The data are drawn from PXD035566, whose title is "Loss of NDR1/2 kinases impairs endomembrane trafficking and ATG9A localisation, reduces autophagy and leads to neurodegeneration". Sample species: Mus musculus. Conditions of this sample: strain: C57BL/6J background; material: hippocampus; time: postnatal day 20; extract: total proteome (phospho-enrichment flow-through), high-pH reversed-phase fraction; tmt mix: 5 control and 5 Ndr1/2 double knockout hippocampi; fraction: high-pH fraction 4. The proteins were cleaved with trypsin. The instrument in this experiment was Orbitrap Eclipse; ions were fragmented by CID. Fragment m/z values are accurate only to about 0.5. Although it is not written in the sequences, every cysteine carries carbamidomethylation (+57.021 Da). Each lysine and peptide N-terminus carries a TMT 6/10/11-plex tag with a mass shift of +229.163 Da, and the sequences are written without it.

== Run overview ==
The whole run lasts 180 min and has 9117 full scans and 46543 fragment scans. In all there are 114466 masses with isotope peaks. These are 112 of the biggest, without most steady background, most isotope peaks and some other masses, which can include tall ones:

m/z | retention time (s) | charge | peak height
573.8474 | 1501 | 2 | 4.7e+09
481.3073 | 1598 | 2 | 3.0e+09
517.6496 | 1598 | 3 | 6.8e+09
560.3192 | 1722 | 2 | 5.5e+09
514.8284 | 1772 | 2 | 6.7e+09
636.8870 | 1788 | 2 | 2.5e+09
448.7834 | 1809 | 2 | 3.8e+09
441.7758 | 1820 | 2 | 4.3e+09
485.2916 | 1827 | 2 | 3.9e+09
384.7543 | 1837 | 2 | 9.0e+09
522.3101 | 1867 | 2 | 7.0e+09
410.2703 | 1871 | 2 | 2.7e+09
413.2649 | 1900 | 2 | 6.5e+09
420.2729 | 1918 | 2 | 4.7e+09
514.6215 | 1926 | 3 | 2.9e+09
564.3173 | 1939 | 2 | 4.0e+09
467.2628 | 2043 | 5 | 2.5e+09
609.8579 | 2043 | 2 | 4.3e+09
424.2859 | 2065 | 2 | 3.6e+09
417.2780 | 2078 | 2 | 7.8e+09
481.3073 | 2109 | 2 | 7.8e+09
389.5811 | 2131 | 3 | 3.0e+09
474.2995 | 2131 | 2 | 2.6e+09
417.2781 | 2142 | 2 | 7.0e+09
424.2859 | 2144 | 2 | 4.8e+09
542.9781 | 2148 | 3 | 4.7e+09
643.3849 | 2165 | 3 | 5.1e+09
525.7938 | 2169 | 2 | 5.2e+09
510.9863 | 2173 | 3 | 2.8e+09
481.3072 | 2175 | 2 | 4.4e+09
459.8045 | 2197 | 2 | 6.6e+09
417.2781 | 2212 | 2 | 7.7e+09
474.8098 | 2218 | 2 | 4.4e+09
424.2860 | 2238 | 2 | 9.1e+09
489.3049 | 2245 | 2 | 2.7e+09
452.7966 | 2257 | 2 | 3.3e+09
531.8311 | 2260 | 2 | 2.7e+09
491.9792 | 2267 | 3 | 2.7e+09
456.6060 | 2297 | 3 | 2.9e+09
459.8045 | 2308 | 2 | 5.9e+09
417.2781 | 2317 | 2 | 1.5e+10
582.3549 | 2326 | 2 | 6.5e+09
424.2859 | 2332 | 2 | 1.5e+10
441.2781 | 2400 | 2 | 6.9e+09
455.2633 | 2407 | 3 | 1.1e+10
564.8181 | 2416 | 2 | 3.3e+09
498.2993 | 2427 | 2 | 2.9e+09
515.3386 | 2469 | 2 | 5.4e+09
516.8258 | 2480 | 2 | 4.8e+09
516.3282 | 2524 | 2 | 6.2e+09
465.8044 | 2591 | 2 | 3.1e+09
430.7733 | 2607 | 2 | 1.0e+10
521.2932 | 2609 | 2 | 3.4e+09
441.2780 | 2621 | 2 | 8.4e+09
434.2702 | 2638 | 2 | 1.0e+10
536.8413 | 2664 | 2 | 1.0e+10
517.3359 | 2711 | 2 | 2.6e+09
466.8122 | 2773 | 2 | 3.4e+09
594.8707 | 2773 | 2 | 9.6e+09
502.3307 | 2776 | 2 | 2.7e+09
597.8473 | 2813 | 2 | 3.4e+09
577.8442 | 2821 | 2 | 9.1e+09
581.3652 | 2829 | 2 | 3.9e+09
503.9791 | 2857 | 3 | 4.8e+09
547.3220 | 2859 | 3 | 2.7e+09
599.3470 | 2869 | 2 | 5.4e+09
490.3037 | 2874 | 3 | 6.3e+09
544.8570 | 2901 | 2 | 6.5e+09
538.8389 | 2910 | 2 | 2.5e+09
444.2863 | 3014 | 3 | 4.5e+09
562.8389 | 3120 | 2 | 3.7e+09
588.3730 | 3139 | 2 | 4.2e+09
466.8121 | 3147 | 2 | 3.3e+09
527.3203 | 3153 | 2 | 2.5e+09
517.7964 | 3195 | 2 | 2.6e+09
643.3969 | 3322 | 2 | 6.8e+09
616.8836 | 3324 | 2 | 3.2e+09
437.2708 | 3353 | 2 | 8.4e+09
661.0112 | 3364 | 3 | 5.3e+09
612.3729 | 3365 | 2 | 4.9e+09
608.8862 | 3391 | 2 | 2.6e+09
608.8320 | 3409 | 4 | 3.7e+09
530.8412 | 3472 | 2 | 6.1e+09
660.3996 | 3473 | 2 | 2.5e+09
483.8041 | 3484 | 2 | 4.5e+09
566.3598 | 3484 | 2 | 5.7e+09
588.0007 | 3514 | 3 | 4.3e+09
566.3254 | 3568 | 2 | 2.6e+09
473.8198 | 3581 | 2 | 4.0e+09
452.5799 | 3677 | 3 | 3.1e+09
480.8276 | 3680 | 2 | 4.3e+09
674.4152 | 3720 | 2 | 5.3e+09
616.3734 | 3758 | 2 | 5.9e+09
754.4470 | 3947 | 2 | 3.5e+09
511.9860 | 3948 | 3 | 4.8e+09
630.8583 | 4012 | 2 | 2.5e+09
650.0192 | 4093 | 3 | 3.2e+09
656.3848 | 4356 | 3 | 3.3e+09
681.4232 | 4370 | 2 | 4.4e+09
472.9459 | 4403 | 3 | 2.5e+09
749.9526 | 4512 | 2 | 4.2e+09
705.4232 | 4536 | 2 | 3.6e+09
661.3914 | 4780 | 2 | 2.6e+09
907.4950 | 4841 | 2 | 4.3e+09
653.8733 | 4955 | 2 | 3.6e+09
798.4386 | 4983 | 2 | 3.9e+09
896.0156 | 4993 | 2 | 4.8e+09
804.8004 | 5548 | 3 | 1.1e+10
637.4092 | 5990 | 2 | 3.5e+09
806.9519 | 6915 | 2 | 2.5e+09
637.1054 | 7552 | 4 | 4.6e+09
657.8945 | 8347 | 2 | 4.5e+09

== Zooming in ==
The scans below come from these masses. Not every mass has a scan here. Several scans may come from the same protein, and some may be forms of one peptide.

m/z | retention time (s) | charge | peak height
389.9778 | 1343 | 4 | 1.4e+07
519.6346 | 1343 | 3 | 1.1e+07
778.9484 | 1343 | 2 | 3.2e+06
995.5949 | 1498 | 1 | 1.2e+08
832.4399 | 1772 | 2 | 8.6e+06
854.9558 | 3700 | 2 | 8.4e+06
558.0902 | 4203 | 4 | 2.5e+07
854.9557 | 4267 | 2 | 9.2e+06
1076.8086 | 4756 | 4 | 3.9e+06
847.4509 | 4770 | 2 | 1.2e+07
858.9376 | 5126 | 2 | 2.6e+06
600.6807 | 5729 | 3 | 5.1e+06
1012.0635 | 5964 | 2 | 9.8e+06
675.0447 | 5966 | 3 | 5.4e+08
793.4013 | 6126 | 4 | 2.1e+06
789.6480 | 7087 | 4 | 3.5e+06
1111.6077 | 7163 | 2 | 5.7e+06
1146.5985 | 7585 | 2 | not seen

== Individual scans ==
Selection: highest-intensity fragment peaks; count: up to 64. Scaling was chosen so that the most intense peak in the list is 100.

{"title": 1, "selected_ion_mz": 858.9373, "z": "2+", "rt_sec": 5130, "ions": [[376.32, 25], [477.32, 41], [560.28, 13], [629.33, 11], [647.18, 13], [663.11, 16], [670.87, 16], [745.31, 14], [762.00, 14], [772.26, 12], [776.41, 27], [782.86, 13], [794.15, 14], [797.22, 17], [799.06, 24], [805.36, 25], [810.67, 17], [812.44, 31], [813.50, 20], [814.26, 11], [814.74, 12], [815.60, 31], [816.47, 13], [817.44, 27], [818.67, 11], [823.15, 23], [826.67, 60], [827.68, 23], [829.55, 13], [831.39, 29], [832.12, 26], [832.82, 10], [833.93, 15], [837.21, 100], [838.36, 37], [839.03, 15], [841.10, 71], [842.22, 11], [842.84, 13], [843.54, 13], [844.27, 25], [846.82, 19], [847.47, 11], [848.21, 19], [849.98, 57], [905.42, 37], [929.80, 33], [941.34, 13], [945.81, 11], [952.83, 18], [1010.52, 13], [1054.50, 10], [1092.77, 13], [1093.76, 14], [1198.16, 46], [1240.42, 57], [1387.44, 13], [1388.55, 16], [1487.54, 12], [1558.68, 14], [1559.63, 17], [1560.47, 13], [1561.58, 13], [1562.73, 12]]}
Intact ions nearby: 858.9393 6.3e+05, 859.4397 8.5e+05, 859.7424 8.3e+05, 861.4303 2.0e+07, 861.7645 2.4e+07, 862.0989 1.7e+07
Annotation: y1 +K (376.32), y2 +T (477.32), y5 +GYD (812.44), y6 +E (941.34), y7 +L (1054.50), b4 (776.41), b5 +E (905.42), b8 +GYD (1240.42), prec-H2O++ (849.98), y5 isotope (813.50)
Ranking:
  CCLLEGYDTK (high)
Protein: Early estrogen-induced gene 1 protein (Eeig1, Q78T81)

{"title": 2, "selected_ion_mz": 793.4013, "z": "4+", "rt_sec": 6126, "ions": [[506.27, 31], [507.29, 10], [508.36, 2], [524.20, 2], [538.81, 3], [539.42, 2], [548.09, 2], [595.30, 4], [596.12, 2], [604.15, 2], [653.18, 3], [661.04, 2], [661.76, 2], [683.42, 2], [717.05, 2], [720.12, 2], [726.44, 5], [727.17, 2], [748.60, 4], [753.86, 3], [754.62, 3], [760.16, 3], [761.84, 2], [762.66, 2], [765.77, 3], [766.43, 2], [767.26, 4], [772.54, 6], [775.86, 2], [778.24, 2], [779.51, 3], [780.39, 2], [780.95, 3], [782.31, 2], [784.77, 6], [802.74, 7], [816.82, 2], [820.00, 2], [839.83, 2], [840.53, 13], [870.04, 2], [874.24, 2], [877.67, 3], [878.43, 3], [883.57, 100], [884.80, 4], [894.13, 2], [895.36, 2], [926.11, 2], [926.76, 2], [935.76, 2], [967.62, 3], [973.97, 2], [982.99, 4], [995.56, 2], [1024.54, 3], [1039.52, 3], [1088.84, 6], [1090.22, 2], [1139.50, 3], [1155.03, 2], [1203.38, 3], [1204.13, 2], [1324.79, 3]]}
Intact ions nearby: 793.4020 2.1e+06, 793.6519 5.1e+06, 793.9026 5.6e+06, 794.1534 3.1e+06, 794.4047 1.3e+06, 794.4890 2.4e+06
Annotation: y4 (653.18), y5 +I (766.43), b21+++ (883.57), y3-H2O (506.27), y3-H2O isotope (507.29)
Ranking:
  HPNGTQETILLNHTFNETQIEW(ox)FR (medium)
Protein: Aconitate hydratase, mitochondrial (Aco2, Q99KI0), if the peptide is right

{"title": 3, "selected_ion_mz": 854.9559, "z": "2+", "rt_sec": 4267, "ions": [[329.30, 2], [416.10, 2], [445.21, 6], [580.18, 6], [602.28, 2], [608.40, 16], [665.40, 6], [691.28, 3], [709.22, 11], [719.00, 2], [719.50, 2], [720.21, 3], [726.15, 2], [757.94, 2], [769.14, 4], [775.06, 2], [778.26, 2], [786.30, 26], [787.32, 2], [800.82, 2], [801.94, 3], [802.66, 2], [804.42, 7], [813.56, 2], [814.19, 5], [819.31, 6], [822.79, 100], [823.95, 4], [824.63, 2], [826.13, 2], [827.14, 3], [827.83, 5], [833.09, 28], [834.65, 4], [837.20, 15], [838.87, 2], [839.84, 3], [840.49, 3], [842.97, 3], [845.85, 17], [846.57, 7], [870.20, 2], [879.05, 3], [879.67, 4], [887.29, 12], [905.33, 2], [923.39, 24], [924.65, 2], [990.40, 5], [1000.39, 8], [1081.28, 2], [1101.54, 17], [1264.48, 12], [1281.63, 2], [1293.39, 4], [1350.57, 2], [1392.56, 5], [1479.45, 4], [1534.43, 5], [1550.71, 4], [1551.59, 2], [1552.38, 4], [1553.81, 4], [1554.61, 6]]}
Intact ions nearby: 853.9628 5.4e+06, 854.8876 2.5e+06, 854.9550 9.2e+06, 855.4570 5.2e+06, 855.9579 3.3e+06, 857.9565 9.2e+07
Annotation: no assignments
Ranking: no reliable match

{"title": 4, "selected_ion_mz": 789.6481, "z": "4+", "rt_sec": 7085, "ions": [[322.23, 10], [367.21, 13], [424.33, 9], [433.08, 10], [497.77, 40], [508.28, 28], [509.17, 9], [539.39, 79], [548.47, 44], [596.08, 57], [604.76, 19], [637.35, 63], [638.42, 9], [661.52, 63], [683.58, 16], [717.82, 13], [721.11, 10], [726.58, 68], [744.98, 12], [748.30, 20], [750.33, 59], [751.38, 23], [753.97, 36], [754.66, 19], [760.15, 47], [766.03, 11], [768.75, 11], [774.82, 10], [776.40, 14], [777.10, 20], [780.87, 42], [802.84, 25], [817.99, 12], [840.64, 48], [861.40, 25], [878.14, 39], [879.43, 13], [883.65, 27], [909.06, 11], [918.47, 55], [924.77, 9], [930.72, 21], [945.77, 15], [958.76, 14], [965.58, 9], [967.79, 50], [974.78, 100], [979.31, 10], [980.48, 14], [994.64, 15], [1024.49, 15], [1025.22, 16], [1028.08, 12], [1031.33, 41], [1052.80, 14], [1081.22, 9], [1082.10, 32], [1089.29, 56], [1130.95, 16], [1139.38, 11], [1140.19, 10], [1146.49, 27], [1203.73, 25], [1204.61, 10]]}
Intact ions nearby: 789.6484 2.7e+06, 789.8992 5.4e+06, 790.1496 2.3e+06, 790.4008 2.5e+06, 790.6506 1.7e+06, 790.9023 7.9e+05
Annotation: y2 +FR (322.23), y3 +W (508.28), y4 +E (637.35), y5 +I (750.33), y6 +Q (878.14), y7 +T (979.31), y15++ (974.78), y16++ +I (1031.33), y18++ +ET (1146.49), y23+++ (930.72), b1 +H (367.21), b7++ (497.77), b8++ +T (548.47), b9++ +I (604.76), b10++ +L (661.52), b11++ +L (717.82), b12++ +N (774.82), b15++ +HTF (967.79), b16++ +N (1024.49), b16+++ (683.58), b17++ +E (1089.29), b17+++ (726.58), b18+++ +T (760.15), b19++ +Q (1203.73), b21+++ +IE (883.65), b22+++ +W (945.77), b12-H2O++ (766.03), b20+++ or y20+++ (840.64), y13++ or y6-NH3 (861.40), b7 or b23+++ (994.64), y3 isotope (509.17), y4 isotope (638.42), y5 isotope (751.38)
Ranking:
  HPN(deam)GTQETILLNHTFNETQIEWFR (fairly high)
  HPNGTQ(deam)ETILLNHTFNETQIEWFR (very low)
Protein: Aconitate hydratase, mitochondrial (Aco2, Q99KI0)

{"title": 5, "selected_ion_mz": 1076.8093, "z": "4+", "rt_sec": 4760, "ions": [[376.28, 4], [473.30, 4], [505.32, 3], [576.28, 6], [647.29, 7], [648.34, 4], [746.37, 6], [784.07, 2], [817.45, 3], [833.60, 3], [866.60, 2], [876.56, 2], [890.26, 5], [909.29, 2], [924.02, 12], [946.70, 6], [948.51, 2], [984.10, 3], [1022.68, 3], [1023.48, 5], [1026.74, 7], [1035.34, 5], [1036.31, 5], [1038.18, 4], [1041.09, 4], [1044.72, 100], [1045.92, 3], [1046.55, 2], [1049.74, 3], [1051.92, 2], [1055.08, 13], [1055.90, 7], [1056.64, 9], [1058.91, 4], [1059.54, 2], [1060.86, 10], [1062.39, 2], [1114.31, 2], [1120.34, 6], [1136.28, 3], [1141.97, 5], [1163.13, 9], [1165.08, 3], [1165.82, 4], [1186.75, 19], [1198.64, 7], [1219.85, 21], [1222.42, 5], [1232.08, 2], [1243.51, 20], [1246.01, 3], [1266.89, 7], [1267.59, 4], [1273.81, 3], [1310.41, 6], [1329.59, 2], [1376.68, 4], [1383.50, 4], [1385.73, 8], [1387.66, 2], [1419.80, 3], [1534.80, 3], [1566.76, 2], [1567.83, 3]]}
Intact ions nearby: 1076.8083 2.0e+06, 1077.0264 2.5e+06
Annotation: y1 +K (376.28), y2 +E (505.32), y3 +A (576.28), y4 +A (647.29), y5 +V (746.37), y6 +A (817.45), y13 (1534.80), b30+++ (1163.13), b31+++ +A (1186.75), b32+++ +V (1219.85), b33+++ +A (1243.51), b23+++ or y23+++ (924.02), y19-H2O++ or y27+++ (1056.64), y4 isotope (648.34)
Ranking:
  GASCSGEEEGARLPEGKPVQVATPM(ox)VASSEAVAAEK via the M+1 peak (medium)
  GASCSGEEEGARLPEGKPVQVATP(ox)MVASSEAVAAEK via the M+1 peak (very low)
Protein: Rab11 family-interacting protein 5 (Rab11fip5, Q8R361)

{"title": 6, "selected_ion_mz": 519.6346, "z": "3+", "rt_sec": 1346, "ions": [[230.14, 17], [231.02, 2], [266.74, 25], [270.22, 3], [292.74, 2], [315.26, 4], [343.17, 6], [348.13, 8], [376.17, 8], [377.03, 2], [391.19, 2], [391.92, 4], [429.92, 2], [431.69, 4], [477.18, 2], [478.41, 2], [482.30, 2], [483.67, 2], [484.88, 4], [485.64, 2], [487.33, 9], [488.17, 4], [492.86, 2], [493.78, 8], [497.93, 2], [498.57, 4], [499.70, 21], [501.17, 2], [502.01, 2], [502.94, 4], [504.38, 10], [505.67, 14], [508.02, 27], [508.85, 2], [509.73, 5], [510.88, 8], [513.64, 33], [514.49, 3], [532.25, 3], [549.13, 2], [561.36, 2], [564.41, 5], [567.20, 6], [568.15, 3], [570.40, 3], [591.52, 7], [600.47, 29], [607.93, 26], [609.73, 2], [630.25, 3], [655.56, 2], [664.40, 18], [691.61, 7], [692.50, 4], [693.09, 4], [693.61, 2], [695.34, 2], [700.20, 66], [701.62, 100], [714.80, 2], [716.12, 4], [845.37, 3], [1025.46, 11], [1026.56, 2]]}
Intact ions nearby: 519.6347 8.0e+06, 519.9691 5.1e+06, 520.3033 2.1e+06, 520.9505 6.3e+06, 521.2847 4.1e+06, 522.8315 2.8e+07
Annotation: y1 +K (376.17), y2 +R (532.25), y2++ (266.74), y5++ +SQD (431.69), y7++ +HQ (564.41), y8++ +S (607.93), b1 +I (343.17), b3 +SH (567.20), b4 +Q (695.34), b4++ (348.13), b5++ +S (391.92), b7 +QD (1025.46), b8++ +R (591.52), b7-H2O++ (504.38), y1 isotope (377.03), b7 isotope (1026.56)
Ranking:
  ISHQSQDRK (high)
Protein: 14 kDa phosphohistidine phosphatase (Phpt1, Q9DAK9)

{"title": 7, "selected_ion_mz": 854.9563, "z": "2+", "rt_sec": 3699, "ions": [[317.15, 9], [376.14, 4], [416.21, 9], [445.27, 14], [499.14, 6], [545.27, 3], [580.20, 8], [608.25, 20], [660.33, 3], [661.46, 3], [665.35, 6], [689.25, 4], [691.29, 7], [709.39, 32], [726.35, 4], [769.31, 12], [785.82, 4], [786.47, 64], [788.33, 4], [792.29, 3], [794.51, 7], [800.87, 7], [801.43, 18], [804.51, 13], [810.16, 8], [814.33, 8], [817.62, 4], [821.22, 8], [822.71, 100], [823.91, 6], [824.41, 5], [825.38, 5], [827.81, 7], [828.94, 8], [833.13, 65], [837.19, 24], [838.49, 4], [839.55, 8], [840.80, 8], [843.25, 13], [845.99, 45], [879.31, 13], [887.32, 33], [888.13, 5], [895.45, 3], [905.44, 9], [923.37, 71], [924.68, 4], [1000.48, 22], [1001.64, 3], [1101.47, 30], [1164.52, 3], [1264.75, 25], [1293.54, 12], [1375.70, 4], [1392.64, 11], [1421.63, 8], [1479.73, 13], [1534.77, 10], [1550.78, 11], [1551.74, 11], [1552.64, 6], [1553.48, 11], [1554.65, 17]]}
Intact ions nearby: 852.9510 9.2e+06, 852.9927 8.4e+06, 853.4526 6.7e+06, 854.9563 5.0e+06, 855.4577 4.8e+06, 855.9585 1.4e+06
Annotation: no assignments
Ranking: no reliable match

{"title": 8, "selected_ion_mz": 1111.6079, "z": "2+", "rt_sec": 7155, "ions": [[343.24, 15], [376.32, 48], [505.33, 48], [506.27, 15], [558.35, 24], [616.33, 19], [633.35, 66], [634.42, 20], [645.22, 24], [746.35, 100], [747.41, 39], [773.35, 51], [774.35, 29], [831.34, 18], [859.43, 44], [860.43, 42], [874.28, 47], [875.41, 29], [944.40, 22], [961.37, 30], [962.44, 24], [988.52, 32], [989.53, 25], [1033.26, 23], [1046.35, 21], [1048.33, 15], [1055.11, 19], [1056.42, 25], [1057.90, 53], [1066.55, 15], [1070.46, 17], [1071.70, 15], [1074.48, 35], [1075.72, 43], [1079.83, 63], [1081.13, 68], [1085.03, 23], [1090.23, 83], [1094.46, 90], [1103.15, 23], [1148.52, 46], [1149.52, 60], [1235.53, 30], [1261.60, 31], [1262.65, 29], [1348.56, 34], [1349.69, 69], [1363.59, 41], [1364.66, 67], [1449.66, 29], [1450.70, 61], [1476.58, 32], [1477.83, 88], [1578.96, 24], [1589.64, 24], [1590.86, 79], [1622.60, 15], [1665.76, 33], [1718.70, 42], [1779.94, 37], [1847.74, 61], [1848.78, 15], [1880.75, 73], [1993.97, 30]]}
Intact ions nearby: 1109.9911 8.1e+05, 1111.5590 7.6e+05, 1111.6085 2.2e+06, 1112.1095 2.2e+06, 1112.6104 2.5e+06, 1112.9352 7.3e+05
Annotation: y1 +K (376.32), y2 +E (505.33), y3 +Q (633.35), y4 +L (746.35), y5 +I (859.43), y6 +E (988.52), y7 +C (1148.52), y8 +L (1261.60), y9 +S (1348.56), y10 +T (1449.66), b1 +L (343.24), b3 +TN (558.35), b4 +S (645.22), b5 +Q (773.35), b6 +T (874.28), b7 +S (961.37), b8 +L (1074.48), b10 +CE (1363.59), b11 +I (1476.58), b12 +L (1589.64), y3-NH3 (616.33), b7-NH3 (944.40), b8-H2O (1056.42), y2 isotope (506.27), y3 isotope (634.42), y4 isotope (747.41), b5 isotope (774.35), b6 isotope (875.41), y6 isotope (989.53), y8 isotope (1262.65)
Ranking:
  LTNSQTSLCEILQEK (high)
Protein: Adenylate cyclase type 9 (Adcy9, P51830)

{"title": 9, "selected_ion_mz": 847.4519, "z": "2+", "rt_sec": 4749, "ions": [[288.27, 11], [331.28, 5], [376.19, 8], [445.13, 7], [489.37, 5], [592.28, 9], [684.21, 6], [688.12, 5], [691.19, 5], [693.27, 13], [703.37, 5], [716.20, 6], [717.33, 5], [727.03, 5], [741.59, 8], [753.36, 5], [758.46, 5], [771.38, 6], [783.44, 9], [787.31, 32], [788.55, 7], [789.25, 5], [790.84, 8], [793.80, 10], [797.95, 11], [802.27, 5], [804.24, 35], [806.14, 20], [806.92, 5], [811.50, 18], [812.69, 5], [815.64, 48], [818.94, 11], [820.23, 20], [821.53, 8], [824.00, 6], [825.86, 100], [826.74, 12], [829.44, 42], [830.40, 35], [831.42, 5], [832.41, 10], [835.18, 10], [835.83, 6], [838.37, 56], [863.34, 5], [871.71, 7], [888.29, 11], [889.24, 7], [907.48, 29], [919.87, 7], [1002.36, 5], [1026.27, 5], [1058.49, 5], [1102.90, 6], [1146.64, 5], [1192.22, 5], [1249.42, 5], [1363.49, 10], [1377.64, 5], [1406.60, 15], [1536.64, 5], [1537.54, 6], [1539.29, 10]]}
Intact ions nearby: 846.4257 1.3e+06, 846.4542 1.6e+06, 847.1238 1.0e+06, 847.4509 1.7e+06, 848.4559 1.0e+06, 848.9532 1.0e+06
Annotation: y2 +IR (288.27), y7 (787.31), y8 +T (888.29), y12 (1377.64), b2 +SQ (445.13), b3 +F (592.28), b4 +T (693.27), b6 +IT (907.48), b11 (1406.60), b5-NH3 (789.25), prec-H2O++ (838.37), y8 isotope (889.24)
Ranking:
  SQFTITPGSEQ(deam)IR (fairly high)
Protein: Aconitate hydratase, mitochondrial (Aco2, Q99KI0)

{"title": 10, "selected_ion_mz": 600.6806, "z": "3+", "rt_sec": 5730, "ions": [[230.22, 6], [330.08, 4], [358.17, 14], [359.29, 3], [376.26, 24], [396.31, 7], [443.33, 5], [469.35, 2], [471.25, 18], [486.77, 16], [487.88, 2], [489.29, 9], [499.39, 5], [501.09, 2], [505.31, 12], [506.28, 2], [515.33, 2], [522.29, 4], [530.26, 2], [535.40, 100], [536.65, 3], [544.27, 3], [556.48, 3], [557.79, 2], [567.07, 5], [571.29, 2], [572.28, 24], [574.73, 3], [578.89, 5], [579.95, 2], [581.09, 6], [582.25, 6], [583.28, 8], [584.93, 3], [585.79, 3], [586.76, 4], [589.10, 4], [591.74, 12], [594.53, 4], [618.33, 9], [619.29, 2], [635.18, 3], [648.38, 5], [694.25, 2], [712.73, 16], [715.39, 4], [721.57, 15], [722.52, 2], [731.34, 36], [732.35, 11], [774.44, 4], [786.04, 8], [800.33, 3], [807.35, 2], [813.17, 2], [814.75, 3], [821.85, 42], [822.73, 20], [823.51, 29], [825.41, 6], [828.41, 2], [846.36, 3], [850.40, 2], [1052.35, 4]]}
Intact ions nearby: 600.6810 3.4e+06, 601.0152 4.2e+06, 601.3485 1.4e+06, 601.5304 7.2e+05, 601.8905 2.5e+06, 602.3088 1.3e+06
Annotation: y1 +K (376.26), y3 +LE (618.33), y4 +L (731.34), y5 +D (846.36), y9++ (721.57), b2 +EY (522.29), b3 +I (635.18), b6++ +RYD (535.40), b7++ +L (591.74), b8++ +L (648.38), y1-H2O (358.17), b4-NH3 (774.44), y2 or y6++ (505.31), b9++ or y9-H2O++ (712.73), y3 isotope (619.29), y4 isotope (732.35)
Ranking:
  EYIRYDLLEK (high)
Protein: Aconitate hydratase, mitochondrial (Aco2, Q99KI0)

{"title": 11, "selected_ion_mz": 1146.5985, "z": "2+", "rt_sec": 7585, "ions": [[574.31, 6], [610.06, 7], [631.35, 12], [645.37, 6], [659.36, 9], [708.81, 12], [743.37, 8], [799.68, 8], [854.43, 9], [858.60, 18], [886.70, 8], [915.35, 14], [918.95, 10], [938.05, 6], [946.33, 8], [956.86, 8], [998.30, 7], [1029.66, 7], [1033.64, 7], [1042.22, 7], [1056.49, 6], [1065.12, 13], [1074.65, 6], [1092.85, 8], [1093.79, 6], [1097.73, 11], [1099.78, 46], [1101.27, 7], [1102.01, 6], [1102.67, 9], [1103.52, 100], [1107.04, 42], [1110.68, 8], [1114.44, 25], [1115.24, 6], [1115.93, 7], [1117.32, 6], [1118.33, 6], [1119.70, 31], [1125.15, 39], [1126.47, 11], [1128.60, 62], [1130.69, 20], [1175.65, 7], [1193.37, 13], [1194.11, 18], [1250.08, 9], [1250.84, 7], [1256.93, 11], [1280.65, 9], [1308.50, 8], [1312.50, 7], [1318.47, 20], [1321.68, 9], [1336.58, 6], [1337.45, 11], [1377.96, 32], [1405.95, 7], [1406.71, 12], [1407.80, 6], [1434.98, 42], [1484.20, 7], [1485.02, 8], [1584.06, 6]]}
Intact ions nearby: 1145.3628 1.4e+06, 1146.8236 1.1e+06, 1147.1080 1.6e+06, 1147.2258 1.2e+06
Annotation: no assignments
Ranking: no confident match

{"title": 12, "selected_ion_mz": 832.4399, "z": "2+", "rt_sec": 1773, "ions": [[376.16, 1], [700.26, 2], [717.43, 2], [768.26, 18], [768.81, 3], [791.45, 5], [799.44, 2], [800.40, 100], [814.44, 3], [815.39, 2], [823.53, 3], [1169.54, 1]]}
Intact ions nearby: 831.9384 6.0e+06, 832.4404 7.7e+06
Annotation: no assignments
Ranking: no peptide assigned

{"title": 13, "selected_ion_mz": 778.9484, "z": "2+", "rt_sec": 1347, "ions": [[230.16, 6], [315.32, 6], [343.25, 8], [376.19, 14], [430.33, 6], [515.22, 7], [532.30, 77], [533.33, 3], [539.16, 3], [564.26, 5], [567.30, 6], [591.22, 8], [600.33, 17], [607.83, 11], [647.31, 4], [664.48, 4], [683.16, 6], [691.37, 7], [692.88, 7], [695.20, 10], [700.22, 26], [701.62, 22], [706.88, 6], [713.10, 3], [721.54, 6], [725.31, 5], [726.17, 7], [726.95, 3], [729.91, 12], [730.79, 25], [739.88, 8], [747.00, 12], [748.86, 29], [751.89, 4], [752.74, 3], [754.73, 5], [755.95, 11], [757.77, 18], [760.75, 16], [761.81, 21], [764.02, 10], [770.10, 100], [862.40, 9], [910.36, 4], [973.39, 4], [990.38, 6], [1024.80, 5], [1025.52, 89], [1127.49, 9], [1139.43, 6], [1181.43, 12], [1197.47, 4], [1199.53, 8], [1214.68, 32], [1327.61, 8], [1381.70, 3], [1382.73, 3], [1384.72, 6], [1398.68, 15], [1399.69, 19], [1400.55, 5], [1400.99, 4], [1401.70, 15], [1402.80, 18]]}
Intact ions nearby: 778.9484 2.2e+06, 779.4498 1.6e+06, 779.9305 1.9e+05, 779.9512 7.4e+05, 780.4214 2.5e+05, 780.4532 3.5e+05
Same neutral mass as scan 6, at another charge and at about the same time. Shared peaks include that scan's b1, b3, b4, b7, y1, y2, y7++ and y8++.
Annotation: y1 +K (376.19), y2 +R (532.30), y3 +D (647.31), y5 +SQ (862.40), y6 +Q (990.38), y7 +H (1127.49), y7++ (564.26), y8 +S (1214.68), y8++ (607.83), b1 +I (343.25), b2 +S (430.33), b3 +H (567.30), b4 +Q (695.20), b6 +SQ (910.36), b7 +D (1025.52), b8 +R (1181.43), y2-NH3 (515.22), y6-NH3 (973.39), y8-NH3 (1197.47), a1 (315.32), a3 (539.16), prec-H2O++ (770.10), y2 isotope (533.33)
Ranking:
  ISHQSQDRK (high)
Protein: 14 kDa phosphohistidine phosphatase (Phpt1, Q9DAK9)

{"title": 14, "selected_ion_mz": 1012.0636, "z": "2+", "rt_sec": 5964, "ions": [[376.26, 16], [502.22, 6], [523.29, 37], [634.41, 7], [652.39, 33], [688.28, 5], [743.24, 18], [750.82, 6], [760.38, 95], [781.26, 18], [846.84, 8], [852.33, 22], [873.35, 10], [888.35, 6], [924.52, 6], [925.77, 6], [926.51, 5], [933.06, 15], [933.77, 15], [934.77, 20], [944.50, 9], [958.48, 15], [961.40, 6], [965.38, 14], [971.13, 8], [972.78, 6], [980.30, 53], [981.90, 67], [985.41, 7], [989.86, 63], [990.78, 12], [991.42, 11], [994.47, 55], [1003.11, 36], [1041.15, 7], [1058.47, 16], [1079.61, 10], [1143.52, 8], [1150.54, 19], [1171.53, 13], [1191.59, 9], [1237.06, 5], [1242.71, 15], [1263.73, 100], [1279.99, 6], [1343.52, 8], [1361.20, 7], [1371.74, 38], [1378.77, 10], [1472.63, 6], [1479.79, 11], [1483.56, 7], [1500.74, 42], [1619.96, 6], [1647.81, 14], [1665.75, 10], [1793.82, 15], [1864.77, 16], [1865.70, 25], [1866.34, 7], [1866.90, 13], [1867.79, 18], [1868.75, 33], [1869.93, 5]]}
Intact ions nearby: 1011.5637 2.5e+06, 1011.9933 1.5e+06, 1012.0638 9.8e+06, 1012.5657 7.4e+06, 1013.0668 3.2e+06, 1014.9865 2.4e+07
Annotation: y1 +K (376.26), y2 +F (523.29), y3 +E (652.39), y4 +E (781.26), y5 +A (852.33), y6 +L (965.38), y7 +N (1079.61), y8 +A (1150.54), y9 +I (1263.73), y10 +D (1378.77), y11 +T (1479.79), y13++ +GR (846.84), b5 (760.38), b6 +I (873.35), b7 +A (944.50), b8 +N (1058.47), b9 +L (1171.53), b10 +A (1242.71), b11 +E (1371.74), b12 +E (1500.74), b12++ (750.82), b13 +F (1647.81), y3-H2O (634.41), b5-NH3 (743.24), b7-H2O (926.51), a13 (1619.96), prec-H2O++ (1003.11)
Ranking:
  TGRTDIANLAEEFK (high)
Protein: Aconitate hydratase, mitochondrial (Aco2, Q99KI0)

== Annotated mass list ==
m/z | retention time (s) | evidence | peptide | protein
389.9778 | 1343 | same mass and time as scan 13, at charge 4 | ISHQSQDRK | Phpt1
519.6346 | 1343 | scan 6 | ISHQSQDRK | Phpt1
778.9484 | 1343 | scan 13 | ISHQSQDRK | Phpt1
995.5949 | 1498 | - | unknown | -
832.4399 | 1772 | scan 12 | unknown | -
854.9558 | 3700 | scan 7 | unknown | -
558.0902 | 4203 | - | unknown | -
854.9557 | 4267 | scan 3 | unknown | -
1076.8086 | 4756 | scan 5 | GASCSGEEEGARLPEGKPVQVATPM(ox)VASSEAVAAEK via the M+1 peak (site uncertain) | Rab11fip5
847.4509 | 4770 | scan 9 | SQFTITPGSEQ(deam)IR | Aco2
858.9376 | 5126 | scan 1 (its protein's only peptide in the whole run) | CCLLEGYDTK | Eeig1 (rests on one peptide)
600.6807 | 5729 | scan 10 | EYIRYDLLEK | Aco2
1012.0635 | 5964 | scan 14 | TGRTDIANLAEEFK | Aco2
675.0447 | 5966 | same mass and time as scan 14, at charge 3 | TGRTDIANLAEEFK | Aco2
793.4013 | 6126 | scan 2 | HPNGTQETILLNHTFNETQIEW(ox)FR (uncertain) | Aco2, if the peptide is right
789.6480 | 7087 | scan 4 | HPN(deam)GTQETILLNHTFNETQIEWFR (site uncertain) | Aco2
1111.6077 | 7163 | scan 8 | LTNSQTSLCEILQEK | Adcy9
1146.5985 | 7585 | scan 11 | unknown | -

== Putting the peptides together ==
- Scans 4, 9, 10 and 14: 4 peptides of Aconitate hydratase, mitochondrial (Aco2, Q99KI0). These scans cover residues 41-50, 310-323, 412-424 and 744-767 of its 780 residues. Scan 2 may belong here too.